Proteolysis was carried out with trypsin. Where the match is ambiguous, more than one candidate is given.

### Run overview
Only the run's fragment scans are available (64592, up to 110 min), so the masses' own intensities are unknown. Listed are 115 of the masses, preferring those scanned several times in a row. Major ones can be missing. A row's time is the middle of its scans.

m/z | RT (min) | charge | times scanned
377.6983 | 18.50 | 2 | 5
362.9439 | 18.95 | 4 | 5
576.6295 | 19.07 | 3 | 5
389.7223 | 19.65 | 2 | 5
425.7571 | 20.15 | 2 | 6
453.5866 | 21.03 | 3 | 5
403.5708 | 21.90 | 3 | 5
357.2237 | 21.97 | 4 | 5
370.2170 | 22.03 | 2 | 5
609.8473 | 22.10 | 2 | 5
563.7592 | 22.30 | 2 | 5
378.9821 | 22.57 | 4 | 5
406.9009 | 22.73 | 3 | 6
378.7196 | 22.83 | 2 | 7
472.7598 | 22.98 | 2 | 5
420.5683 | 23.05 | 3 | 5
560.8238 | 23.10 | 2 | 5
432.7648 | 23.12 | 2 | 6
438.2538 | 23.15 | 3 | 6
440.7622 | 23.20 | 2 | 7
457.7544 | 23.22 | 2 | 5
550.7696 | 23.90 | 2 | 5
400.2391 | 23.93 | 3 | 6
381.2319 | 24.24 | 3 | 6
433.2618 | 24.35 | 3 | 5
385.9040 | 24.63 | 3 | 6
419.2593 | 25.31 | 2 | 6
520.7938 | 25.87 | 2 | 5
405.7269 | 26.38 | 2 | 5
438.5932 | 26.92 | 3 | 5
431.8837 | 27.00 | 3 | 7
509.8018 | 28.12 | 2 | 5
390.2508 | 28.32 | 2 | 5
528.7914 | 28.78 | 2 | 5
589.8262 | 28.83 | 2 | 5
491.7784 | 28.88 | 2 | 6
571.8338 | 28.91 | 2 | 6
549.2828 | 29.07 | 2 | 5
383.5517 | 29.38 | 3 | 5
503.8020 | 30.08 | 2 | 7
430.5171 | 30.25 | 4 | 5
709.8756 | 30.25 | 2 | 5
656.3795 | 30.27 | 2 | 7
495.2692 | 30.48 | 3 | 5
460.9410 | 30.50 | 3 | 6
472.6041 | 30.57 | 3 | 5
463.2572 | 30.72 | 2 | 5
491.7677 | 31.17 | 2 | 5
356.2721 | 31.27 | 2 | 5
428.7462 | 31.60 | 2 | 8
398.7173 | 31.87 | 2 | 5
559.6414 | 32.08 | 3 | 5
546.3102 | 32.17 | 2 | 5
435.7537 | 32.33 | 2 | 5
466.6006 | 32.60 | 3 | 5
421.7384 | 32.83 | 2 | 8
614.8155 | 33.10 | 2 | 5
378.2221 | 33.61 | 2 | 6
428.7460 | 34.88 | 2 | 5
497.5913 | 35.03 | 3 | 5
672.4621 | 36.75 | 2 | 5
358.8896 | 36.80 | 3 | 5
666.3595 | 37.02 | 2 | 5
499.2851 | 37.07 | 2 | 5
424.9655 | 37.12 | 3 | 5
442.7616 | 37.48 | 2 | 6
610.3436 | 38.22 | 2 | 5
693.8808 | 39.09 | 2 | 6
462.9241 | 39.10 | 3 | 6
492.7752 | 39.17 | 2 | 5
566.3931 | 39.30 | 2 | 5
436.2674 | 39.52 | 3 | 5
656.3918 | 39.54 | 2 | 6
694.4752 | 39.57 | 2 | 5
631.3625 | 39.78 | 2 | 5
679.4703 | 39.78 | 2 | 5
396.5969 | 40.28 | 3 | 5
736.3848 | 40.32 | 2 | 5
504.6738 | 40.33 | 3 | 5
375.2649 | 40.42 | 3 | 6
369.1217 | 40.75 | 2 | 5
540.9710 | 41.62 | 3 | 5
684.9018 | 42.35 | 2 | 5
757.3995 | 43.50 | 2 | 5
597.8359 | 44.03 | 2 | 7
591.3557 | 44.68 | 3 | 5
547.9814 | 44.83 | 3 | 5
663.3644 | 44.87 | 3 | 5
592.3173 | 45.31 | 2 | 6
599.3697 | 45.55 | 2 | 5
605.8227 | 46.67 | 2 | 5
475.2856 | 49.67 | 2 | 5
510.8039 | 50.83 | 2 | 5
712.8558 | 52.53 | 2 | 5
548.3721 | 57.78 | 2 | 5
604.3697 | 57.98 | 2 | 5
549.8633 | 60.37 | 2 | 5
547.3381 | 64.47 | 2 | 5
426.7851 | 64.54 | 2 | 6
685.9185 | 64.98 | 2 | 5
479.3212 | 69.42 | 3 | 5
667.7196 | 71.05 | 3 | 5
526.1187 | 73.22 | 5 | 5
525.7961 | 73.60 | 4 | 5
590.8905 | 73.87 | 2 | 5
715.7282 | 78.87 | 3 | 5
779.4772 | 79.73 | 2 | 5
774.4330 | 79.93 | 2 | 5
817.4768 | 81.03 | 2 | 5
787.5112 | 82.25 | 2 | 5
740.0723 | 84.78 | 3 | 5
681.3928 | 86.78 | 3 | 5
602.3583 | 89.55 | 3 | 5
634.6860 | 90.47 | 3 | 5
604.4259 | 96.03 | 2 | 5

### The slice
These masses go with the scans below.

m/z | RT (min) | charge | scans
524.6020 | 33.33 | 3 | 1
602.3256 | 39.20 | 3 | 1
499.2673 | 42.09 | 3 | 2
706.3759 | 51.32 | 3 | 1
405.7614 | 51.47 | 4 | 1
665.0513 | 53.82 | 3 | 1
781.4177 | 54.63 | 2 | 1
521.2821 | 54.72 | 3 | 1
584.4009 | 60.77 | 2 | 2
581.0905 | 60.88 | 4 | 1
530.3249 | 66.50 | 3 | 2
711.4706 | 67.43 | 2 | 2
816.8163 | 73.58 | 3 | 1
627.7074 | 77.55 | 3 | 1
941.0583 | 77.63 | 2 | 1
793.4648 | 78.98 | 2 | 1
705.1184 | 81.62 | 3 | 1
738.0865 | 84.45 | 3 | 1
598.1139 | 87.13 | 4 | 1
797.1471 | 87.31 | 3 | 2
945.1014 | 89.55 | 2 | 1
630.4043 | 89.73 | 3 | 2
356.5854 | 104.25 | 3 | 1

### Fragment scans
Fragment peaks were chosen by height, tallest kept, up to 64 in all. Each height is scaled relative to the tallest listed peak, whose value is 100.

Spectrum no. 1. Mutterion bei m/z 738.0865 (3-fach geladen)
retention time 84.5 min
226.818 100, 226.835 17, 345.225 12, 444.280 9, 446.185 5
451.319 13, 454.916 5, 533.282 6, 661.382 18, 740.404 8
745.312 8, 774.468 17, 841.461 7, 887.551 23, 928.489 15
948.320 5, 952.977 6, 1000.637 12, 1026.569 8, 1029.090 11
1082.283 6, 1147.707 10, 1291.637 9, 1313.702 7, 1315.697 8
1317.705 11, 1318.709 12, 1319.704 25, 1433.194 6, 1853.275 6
Ions assigned:
451.319	y1
533.282	y7²⁺
661.382	b3
740.404	y4
774.468	b4
841.461	y5
887.551	b5
928.489	y6
1000.637	b6
1147.707	b7
Candidates, best first:
1. [TMTpro]-LQDLLLFHSTSSDK[TMTpro]: 0.99

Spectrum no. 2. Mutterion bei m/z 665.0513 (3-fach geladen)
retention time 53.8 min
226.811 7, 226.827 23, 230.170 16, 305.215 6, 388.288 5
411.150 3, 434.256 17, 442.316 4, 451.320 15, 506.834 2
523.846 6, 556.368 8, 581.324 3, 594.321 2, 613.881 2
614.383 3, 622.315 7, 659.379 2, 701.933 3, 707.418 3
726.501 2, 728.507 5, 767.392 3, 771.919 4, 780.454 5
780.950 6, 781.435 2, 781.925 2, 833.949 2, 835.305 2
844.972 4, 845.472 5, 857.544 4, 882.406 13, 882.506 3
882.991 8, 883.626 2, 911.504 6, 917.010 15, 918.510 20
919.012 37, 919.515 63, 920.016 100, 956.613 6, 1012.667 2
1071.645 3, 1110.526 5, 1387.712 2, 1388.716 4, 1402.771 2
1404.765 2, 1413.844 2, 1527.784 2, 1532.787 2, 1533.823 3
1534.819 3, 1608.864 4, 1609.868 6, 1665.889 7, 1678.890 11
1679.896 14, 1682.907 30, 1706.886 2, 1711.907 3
Ions assigned:
305.215	whole tag
434.256	b1
442.316	y2²⁺
451.320	y1
506.834	y3²⁺
556.368	y4²⁺
581.324	b2
613.881	y5²⁺
614.383	y5²⁺ 13C
659.379	parent-NH3³⁺
767.392	b4
771.919	b8²⁺
780.454	y8²⁺
780.950	y8²⁺ 13C
882.406	b5
883.626	y2
1012.667	y3
1110.526	b7
Candidates, best first:
1. [TMTpro]-EFGEDVEK[TMTpro]K[TMTpro]: 0.99

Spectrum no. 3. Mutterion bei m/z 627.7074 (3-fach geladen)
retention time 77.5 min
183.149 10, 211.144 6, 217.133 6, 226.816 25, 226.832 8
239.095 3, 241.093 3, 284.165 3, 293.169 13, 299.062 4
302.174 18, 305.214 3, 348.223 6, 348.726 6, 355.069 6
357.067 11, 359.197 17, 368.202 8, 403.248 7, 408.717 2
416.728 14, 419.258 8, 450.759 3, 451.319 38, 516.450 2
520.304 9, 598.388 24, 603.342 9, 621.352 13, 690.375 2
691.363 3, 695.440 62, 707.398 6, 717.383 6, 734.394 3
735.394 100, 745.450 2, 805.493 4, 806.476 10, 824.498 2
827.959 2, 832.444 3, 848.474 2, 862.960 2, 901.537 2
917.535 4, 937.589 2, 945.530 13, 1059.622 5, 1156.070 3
Ions assigned:
183.149	int PL-CO
211.144	int PL
305.214	whole tag
348.223	y3²⁺
419.258	b1
451.319	y1
520.304	b2
598.388	y2
603.342	b3-H2O
621.352	b3
695.440	y3
707.398	a4
717.383	b4-H2O
735.394	b4
805.493	y4-H2O
806.476	y4-NH3
832.444	b5
917.535	a6
945.530	b6
Candidates, best first:
1. [TMTpro]-NTTNPLLQPFK[TMTpro]: 0.99

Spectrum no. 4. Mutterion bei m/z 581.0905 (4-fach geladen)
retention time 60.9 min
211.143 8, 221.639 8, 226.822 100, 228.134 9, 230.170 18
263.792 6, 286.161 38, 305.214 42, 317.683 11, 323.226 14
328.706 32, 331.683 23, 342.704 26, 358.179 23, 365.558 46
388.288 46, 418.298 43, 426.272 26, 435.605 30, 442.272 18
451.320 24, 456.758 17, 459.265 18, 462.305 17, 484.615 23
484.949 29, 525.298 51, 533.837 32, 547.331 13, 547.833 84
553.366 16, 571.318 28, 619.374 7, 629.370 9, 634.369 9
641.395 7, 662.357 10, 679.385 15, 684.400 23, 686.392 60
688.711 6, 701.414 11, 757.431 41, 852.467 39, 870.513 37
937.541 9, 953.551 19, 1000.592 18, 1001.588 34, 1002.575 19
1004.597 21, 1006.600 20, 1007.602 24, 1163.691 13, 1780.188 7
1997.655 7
Ions assigned:
228.134	int GGI
305.214	whole tag
331.683	b3²⁺
358.179	int PIM[Oxidation]
365.558	b4³⁺
435.605	b6³⁺
459.265	y4
484.615	b7³⁺
484.949	b7³⁺ 13C
525.298	b2
547.833	b4²⁺
629.370	y6
662.357	b3
686.392	y7
757.431	y8
870.513	y9
953.551	y10-CH4SO
1163.691	y12-CH4SO
Candidates, best first:
1. [TMTpro]-GYHK[TMTpro]PIM[Oxidation]LAGGIGNIR: 0.99

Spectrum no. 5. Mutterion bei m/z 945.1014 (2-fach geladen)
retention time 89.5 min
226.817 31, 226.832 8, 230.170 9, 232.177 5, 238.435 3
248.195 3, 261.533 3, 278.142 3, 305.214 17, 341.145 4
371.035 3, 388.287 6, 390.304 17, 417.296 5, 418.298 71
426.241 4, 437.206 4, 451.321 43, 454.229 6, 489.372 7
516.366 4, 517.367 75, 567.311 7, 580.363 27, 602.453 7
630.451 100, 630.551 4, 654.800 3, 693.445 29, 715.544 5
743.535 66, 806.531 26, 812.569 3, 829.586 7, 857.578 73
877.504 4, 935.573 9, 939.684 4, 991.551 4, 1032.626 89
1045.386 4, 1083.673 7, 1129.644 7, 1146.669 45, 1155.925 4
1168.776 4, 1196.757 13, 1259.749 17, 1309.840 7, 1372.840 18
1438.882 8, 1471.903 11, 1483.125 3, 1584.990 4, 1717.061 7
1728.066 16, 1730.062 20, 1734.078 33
Ions assigned:
305.214	whole tag
341.145	int NPE
390.304	a1
418.298	b1
451.321	y1
454.229	int INPE
489.372	a2
517.367	b2
580.363	y2
602.453	a3
630.451	b3
693.445	y3
715.544	a4
743.535	b4
806.531	y4
829.586	a5
857.578	b5
935.573	y5
1032.626	y6
1083.673	b7
1129.644	y7-NH3
1146.669	y7
1196.757	b8
1259.749	y8
1309.840	b9
1372.840	y9
1438.882	b10
1471.903	y10
Candidates, best first:
1. [TMTpro]-LVLINPELLEK[TMTpro]: 0.99

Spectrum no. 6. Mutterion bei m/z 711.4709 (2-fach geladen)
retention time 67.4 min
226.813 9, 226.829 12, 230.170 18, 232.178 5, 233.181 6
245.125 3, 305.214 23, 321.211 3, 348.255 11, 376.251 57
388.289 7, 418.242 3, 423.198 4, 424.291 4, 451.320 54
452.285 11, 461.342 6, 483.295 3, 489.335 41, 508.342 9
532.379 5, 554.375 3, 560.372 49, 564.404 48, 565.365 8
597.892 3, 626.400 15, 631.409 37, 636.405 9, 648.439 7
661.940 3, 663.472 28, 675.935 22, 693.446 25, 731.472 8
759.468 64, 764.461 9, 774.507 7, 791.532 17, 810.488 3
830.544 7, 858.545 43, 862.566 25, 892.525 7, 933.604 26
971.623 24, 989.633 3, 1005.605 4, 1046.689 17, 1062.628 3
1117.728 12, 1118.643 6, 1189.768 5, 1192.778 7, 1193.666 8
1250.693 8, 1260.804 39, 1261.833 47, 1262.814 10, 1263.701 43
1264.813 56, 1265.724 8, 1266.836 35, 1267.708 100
Ions assigned:
305.214	whole tag
348.255	a1
376.251	b1
451.320	y1
461.342	a2
489.335	b2
532.379	a3
560.372	b3
564.404	y2
631.409	b4
663.472	y3
731.472	a5
759.468	b5
774.507	y4-NH3
791.532	y4
830.544	a6
858.545	b6
862.566	y5
933.604	y6
971.623	b7
1046.689	y7
Candidates, best first:
1. [TMTpro]-ALAAQVLK[TMTpro]: 0.99
Looks chimeric with: [TMTpro]-FIAQQLGVSR/2 at m/z 711.92, with y4 418.242, b2 565.365, b3 636.405, b4 764.461, b5 892.525, b6 1005.605, b7 1062.628

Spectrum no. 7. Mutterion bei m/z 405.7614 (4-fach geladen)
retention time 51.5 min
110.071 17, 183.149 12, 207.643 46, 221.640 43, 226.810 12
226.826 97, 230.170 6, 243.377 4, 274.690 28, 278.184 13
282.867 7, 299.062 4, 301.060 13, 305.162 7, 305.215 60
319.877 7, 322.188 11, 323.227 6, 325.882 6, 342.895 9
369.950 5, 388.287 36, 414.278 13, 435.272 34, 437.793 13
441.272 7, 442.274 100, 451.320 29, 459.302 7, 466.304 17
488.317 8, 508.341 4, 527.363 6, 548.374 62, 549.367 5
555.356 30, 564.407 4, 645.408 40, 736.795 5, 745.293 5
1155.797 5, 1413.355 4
Ions assigned:
110.071	imm H
221.640	b1²⁺
305.162	y2-NH3
305.215	whole tag
322.188	y2
325.882	b3³⁺
414.278	a1
435.272	y3
437.793	b2²⁺
442.274	b1
488.317	b3²⁺
645.408	y5
Candidates, best first:
1. [TMTpro]-HK[TMTpro]TPIIFR: 0.95

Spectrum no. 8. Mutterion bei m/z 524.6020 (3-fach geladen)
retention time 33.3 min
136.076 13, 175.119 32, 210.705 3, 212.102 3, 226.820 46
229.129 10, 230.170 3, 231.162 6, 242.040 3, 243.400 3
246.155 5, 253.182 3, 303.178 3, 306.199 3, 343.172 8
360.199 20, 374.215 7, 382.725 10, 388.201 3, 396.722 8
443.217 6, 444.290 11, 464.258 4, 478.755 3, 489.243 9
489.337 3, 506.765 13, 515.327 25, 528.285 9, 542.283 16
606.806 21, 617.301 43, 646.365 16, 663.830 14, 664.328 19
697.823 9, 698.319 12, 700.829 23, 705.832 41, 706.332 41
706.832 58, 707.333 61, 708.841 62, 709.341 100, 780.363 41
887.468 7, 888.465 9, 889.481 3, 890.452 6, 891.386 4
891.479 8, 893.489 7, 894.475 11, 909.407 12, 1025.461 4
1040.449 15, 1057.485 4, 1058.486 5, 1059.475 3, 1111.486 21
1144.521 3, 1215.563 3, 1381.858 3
Ions assigned:
136.076	imm Y
175.119	y1
229.129	y2-NH3
231.162	b1²⁺
246.155	y2
343.172	y3-NH3
360.199	y3
396.722	b4²⁺
489.243	y4
506.765	b6²⁺
515.327	b2-NH3
542.283	b7²⁺
606.806	b8²⁺
617.301	y6
646.365	b3-NH3
663.830	b9²⁺
664.328	b9²⁺ 13C
780.363	y7
909.407	y8
1040.449	y9
1111.486	y10
Candidates, best first:
1. [TMTpro]-RAMEYGAENAR: 0.99

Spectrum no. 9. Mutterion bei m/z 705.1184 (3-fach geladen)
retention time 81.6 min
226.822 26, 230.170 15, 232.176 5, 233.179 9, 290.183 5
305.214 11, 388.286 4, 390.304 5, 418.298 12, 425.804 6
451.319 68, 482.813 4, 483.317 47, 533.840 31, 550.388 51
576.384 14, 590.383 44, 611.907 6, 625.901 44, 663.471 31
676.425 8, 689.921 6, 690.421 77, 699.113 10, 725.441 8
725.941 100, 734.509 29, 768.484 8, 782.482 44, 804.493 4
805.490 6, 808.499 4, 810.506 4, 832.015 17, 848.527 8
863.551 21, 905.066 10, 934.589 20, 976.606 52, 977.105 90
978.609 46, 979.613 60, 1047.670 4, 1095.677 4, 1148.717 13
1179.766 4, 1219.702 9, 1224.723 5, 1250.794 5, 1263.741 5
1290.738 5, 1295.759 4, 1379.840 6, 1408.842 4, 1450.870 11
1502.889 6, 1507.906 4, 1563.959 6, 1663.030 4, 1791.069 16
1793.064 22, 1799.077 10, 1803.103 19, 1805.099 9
Ions assigned:
305.214	whole tag
390.304	a1
418.298	b1
425.804	b2²⁺
451.319	y1
483.317	b3²⁺
533.840	b4²⁺
550.388	y2
590.383	b5²⁺
625.901	b6²⁺
663.471	y3
690.421	b7²⁺
699.113	parent-H2O³⁺
725.941	b8²⁺
734.509	y4
782.482	b9²⁺
832.015	b10²⁺
848.527	y10²⁺
863.551	y5
934.589	y6
1047.670	y7
1148.717	y8
1179.766	b5
1250.794	b6
1263.741	y9
1379.840	b7
1450.870	b8
1563.959	b9
1663.030	b10
Candidates, best first:
1. [TMTpro]-LK[TMTpro]DTLAEALVK[TMTpro]: 0.99

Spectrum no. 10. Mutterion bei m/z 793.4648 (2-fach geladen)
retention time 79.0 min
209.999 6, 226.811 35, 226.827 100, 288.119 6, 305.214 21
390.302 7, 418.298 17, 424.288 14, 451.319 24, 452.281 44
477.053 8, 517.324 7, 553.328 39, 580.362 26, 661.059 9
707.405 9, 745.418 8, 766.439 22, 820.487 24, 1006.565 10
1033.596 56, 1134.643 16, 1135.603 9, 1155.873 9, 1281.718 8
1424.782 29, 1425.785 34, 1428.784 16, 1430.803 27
Ions assigned:
305.214	whole tag
424.288	a1
451.319	y1
452.281	b1
553.328	b2
580.362	y2
707.405	b4
766.439	y3
820.487	b5
1006.565	b6
1033.596	y6
1134.643	y7
1135.603	b7
Candidates, best first:
1. [TMTpro]-FTPGLWEK[TMTpro]: 0.99

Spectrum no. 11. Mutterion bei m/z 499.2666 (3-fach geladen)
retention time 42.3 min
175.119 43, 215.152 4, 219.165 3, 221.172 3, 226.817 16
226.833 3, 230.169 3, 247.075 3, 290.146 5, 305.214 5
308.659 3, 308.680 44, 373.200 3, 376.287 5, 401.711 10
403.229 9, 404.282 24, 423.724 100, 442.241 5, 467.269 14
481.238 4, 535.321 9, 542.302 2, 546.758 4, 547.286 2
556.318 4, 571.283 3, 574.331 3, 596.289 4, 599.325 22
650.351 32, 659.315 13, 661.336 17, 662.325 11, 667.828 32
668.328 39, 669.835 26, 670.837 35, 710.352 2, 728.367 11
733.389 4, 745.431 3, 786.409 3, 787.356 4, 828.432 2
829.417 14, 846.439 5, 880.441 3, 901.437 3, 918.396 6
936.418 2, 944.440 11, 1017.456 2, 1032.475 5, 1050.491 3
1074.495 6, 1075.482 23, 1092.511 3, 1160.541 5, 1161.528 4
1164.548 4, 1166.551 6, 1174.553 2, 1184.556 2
Ions assigned:
175.119	y1
247.075	int MD
290.146	y2
305.214	whole tag
308.680	y5²⁺
373.200	y6²⁺
376.287	a1
403.229	y3
404.282	b1
423.724	y7²⁺
442.241	int GRID
481.238	y8²⁺
535.321	b2
542.302	y4-NH3
546.758	y9²⁺
547.286	b7²⁺
599.325	y5-NH3
650.351	b3
661.336	b9²⁺
728.367	y6-NH3
733.389	b4-H2O
828.432	y7-H2O
829.417	y7-NH3
846.439	y7
880.441	b5
944.440	y8-NH3
1074.495	y9-H2O
1075.482	y9-NH3
1092.511	y9
Candidates, best first:
1. [TMTpro]-VMDTEGRIDR: 0.99

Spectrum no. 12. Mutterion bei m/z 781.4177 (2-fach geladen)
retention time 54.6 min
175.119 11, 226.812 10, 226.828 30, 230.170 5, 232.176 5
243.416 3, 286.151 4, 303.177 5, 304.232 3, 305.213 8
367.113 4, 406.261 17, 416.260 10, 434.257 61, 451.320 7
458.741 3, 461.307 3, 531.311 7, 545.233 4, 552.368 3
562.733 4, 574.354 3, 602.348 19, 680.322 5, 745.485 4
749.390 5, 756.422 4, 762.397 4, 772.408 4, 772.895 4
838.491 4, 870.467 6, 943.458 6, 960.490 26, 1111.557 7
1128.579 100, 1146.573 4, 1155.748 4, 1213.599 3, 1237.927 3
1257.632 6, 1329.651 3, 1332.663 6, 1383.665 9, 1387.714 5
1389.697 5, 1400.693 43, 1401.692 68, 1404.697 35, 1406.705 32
Ions assigned:
175.119	y1
286.151	y2-NH3
303.177	y2
305.213	whole tag
406.261	a1
416.260	y3
434.257	b1
531.311	b2
545.233	int PGGGFE
574.354	a3
602.348	b3
749.390	y6
756.422	b5
772.408	parent-H2O²⁺
870.467	b7
943.458	y9-NH3
960.490	y9
1111.557	y11-NH3
1128.579	y11
1146.573	b9
1387.714	b11
Candidates, best first:
1. [TMTpro]-EPAPGGGFELQR: 0.99

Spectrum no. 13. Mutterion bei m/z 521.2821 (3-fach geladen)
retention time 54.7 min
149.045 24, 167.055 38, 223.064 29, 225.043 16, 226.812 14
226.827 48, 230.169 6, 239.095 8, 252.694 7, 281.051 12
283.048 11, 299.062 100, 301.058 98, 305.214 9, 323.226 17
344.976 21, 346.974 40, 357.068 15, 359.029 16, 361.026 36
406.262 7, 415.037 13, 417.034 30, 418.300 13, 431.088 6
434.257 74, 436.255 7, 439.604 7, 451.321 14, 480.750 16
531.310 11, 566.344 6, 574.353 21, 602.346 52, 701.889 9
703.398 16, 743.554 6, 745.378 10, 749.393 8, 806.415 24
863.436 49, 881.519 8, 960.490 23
Same neutral mass as scan 12, at another charge and at about the same time. Shared peaks include scan 12's b1, b2, b3, y6 and y9.
Ions assigned:
305.214	whole tag
406.262	a1
434.257	b1
480.750	y9²⁺
531.310	b2
574.353	a3
602.346	b3
749.393	y6
806.415	y7
863.436	y8
960.490	y9
Candidates, best first:
1. [TMTpro]-EPAPGGGFELQR: 0.99

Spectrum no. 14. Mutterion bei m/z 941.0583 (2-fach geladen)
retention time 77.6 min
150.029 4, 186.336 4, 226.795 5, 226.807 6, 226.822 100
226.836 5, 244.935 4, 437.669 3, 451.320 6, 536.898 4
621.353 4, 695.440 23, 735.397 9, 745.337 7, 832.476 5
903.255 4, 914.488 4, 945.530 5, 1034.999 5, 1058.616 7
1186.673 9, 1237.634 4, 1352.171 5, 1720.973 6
The same neutral mass as scan 3, in a different charge state and at about the same time. The peaks in common include scan 3's b3, b4, b6, y1 and y3.
Ions assigned:
451.320	y1
621.353	b3
695.440	y3
735.397	b4
945.530	b6
1058.616	b7
1186.673	b8
Candidates, best first:
1. [TMTpro]-NTTNPLLQPFK[TMTpro]: 0.99

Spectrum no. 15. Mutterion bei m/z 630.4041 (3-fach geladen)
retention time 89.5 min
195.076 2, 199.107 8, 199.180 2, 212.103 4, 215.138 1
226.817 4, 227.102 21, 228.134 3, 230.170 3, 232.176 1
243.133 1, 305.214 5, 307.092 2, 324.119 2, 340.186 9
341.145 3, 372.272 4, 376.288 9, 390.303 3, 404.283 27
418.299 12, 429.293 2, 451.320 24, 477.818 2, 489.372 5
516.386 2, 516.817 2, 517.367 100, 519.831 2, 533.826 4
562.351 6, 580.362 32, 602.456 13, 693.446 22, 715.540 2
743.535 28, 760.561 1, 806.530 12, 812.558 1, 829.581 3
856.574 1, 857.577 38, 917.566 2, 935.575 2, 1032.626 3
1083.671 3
The same neutral mass as scan 5, at another charge and at about the same time. Recurring here: scan 5's b5, b7, y1, y2, y3, y4, y5 and y6.
Ions assigned:
199.107	int PE-CO
212.103	int NP
215.138	int EL-CO
227.102	int PE
228.134	int IN
243.133	int EL
305.214	whole tag
340.186	int PEL
341.145	int NPE
390.303	a1
418.299	b1
451.320	y1
489.372	a2
516.817	y6²⁺
517.367	b2
562.351	y2-H2O
580.362	y2
602.456	a3
693.446	y3
715.540	a4
743.535	b4
806.530	y4
829.581	a5
857.577	b5
917.566	y5-H2O
935.575	y5
1032.626	y6
1083.671	b7
Candidates, best first:
1. [TMTpro]-LVLINPELLEK[TMTpro]: 0.99

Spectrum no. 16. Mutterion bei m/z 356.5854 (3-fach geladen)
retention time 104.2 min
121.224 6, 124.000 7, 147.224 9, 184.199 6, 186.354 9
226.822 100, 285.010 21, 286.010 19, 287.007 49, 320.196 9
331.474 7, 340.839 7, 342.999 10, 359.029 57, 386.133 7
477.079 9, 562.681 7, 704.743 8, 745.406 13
Ions assigned: -
Candidates, best first: unassigned

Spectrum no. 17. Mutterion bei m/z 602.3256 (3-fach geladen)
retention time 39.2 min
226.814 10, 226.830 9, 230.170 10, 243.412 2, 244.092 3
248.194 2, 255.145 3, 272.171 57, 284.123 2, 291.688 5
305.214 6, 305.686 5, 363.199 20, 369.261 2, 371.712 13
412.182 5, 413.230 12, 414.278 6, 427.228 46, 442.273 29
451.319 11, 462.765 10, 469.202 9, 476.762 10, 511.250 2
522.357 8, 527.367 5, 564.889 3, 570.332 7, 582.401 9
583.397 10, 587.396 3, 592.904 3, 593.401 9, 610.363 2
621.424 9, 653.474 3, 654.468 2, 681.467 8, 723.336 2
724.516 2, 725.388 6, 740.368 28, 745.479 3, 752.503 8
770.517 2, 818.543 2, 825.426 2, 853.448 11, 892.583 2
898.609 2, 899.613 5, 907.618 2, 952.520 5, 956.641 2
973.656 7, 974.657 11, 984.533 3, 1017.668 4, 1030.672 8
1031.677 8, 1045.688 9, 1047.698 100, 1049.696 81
Ions assigned:
255.145	y2-NH3
272.171	y2
284.123	int PAD
305.214	whole tag
305.686	b3²⁺
363.199	b4²⁺
412.182	int PADQ
414.278	a1
427.228	b5²⁺
442.273	b1
469.202	int PQQD
476.762	b6²⁺
511.250	int PADQV
610.363	b3
723.336	y6-NH3
725.388	b4
740.368	y6
853.448	b5
952.520	b6
Candidates, best first:
1. [TMTpro]-HPADQVIPQQDPR: 0.99

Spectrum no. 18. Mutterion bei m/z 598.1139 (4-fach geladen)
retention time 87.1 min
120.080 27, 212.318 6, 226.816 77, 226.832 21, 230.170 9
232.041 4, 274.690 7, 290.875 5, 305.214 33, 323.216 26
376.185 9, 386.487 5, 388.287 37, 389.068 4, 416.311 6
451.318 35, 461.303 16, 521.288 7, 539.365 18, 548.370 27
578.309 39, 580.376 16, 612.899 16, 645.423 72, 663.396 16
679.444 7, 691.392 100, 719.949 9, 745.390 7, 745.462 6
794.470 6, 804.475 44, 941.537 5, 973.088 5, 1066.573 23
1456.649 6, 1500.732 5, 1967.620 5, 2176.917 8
Ions assigned:
120.080	imm F
274.690	y2²⁺
305.214	whole tag
323.216	y3²⁺
376.185	int LFD
451.318	y1
521.288	b2
539.365	y4²⁺
548.370	y2
578.309	b3
580.376	int FK[TMTpro]
612.899	y5²⁺
645.423	y3
663.396	a4
679.444	int VFK[TMTpro]
691.392	b4
719.949	y7²⁺
794.470	int DVFK[TMTpro]
804.475	b5
1066.573	b7
Candidates, best first:
1. [TMTpro]-TDGILFDVFK[TMTpro]PPK[TMTpro]: 0.99

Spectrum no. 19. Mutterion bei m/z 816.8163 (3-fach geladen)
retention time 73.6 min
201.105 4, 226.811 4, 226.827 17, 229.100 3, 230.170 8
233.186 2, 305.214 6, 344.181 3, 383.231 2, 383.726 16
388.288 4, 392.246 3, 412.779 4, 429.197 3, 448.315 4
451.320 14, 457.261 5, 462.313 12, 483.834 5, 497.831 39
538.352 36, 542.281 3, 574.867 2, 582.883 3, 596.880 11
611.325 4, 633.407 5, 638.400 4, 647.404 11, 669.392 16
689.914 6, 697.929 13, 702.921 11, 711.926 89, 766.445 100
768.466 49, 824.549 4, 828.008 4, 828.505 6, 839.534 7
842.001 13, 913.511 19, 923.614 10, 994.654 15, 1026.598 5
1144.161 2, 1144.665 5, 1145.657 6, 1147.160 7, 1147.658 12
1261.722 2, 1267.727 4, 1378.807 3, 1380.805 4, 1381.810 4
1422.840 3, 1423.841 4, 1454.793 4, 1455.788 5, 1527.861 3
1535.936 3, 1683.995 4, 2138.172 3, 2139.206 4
Ions assigned:
201.105	int PM-CO
229.100	int PM
305.214	whole tag
344.181	int TEL
383.726	y4²⁺
392.246	b1
412.779	b2²⁺
429.197	int PTTE
451.320	y1
457.261	y5²⁺
462.313	b3²⁺
497.831	b4²⁺
538.352	y2
542.281	int PTTEL
596.880	b6²⁺
638.400	b7-H2O²⁺
647.404	b7²⁺
669.392	y3
702.921	b8-H2O²⁺
711.926	b8²⁺
766.445	y4
768.466	b9²⁺
824.549	b2
842.001	b10²⁺
913.511	y5
923.614	b3
994.654	b4
1026.598	y6
1422.840	b8
1423.841	b8 13C
1454.793	y10
1455.788	y10 13C
1535.936	b9
Candidates, best first:
1. [TMTpro]-SK[TMTpro]VAPTTELFPMSK[TMTpro]: 0.99

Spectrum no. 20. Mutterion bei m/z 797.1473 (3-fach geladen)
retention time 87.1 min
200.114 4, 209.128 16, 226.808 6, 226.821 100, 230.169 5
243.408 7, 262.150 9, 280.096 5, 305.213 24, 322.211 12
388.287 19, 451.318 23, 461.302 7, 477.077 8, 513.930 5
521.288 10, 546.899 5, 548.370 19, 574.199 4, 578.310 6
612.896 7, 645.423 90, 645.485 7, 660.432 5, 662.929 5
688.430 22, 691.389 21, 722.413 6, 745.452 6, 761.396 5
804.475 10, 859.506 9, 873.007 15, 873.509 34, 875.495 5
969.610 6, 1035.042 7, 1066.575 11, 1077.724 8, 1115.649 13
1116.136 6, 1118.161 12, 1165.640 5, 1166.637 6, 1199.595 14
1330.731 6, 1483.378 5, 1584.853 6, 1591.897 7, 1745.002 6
The same neutral mass as scan 18, in a different charge state and at about the same time. Recurring here: that scan's b3, b4, b5, b7, y1, y2, y3 and y5²⁺.
Ions assigned:
305.213	whole tag
451.318	y1
521.288	b2
548.370	y2
578.310	b3
612.896	y5²⁺
645.423	y3
691.389	b4
804.475	b5
873.007	b10²⁺
1066.575	b7
1077.724	y4
1165.640	b8
1166.637	b8 13C
1745.002	b10
Candidates, best first:
1. [TMTpro]-TDGILFDVFK[TMTpro]PPK[TMTpro]: 0.99

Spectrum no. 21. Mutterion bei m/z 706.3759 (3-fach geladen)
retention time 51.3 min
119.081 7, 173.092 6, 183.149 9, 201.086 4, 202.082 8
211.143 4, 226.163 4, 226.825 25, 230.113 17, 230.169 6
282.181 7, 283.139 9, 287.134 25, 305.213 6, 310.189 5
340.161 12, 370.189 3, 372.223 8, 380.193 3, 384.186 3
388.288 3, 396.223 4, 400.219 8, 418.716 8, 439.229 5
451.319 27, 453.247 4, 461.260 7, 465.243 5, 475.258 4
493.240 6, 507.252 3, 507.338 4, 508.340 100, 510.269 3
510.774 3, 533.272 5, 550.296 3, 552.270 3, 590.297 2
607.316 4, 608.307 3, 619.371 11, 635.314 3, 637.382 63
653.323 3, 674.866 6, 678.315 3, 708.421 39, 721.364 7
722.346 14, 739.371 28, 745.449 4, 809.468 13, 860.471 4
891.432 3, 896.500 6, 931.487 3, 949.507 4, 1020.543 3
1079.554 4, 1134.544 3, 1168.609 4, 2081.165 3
Ions assigned:
173.092	int TA
183.149	int PI-CO
201.086	int AE
202.082	int SN
211.143	int PI
226.163	y1²⁺
230.113	b2
282.181	int PIA
283.139	int PAN
287.134	b3
305.213	whole tag
310.189	y3-H2O²⁺
340.161	int GPAN
372.223	a4
380.193	int PANP
396.223	int ANPI
400.219	b4
439.229	b5-H2O
451.319	y1
508.340	y2
607.316	b7-H2O
608.307	b7-NH3
619.371	y3-H2O
637.382	y3
708.421	y4
721.364	b8-H2O
722.346	b8-NH3
739.371	b8
809.468	y5
896.500	y6
949.507	b10
1020.543	b11
1079.554	y8-H2O
1168.609	y9
Candidates, best first:
1. TQGLGPANPIASNSTAEGK[TMTpro]: 0.99

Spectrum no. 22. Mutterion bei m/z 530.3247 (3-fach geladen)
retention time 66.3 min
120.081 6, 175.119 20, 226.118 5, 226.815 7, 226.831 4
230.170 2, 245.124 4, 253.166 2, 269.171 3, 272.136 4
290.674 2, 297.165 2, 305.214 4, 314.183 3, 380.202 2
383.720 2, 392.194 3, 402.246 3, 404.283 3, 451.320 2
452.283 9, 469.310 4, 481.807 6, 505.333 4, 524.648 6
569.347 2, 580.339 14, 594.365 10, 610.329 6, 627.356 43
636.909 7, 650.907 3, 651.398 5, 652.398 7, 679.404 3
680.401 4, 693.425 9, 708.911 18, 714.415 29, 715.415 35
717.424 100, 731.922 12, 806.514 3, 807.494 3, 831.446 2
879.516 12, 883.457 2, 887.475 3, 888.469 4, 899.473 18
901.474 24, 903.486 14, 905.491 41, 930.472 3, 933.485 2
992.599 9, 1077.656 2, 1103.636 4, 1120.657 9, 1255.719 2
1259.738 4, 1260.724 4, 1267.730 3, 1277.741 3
Ions assigned:
120.081	imm F
175.119	y1
272.136	y2-NH3
305.214	whole tag
314.183	y5²⁺
383.720	y6-NH3²⁺
402.246	y3
452.283	b1
481.807	b5²⁺
524.648	parent-NH3³⁺
569.347	y9²⁺
580.339	b2
594.365	b7²⁺
610.329	y5-NH3
627.356	y5
650.907	b8²⁺
693.425	b3
806.514	b4
879.516	y7-NH3
992.599	y8-NH3
1120.657	y9-NH3
Candidates, best first:
1. [TMTpro]-FQLLRPQINR: 0.99

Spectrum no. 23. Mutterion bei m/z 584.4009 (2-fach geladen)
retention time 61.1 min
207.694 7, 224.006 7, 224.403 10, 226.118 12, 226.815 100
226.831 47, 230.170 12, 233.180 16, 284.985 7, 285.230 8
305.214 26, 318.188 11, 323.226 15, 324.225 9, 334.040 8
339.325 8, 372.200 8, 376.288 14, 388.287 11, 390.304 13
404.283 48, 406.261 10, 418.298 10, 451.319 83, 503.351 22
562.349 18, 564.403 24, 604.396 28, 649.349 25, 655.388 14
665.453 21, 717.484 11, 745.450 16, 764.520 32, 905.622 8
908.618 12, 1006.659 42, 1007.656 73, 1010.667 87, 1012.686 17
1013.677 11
Ions assigned: -
Candidates, best first: unidentified

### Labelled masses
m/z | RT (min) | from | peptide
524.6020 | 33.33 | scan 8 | [TMTpro]-RAMEYGAENAR
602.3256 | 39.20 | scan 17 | [TMTpro]-HPADQVIPQQDPR
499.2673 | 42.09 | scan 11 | [TMTpro]-VMDTEGRIDR
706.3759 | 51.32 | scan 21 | TQGLGPANPIASNSTAEGK[TMTpro]
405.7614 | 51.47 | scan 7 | [TMTpro]-HK[TMTpro]TPIIFR
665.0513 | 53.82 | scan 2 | [TMTpro]-EFGEDVEK[TMTpro]K[TMTpro]
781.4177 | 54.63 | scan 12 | [TMTpro]-EPAPGGGFELQR
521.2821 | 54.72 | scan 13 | [TMTpro]-EPAPGGGFELQR
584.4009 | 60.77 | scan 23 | no label
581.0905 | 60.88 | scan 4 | [TMTpro]-GYHK[TMTpro]PIM[Oxidation]LAGGIGNIR
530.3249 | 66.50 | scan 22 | [TMTpro]-FQLLRPQINR
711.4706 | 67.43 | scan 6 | [TMTpro]-ALAAQVLK[TMTpro]
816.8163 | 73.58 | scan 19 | [TMTpro]-SK[TMTpro]VAPTTELFPMSK[TMTpro]
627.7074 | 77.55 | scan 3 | [TMTpro]-NTTNPLLQPFK[TMTpro]
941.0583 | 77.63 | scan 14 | [TMTpro]-NTTNPLLQPFK[TMTpro]
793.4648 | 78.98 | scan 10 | [TMTpro]-FTPGLWEK[TMTpro]
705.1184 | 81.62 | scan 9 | [TMTpro]-LK[TMTpro]DTLAEALVK[TMTpro]
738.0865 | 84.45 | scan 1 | [TMTpro]-LQDLLLFHSTSSDK[TMTpro]
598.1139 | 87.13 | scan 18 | [TMTpro]-TDGILFDVFK[TMTpro]PPK[TMTpro]
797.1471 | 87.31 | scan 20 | [TMTpro]-TDGILFDVFK[TMTpro]PPK[TMTpro]
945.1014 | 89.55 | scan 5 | [TMTpro]-LVLINPELLEK[TMTpro]
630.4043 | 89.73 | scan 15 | [TMTpro]-LVLINPELLEK[TMTpro]
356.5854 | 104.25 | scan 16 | no label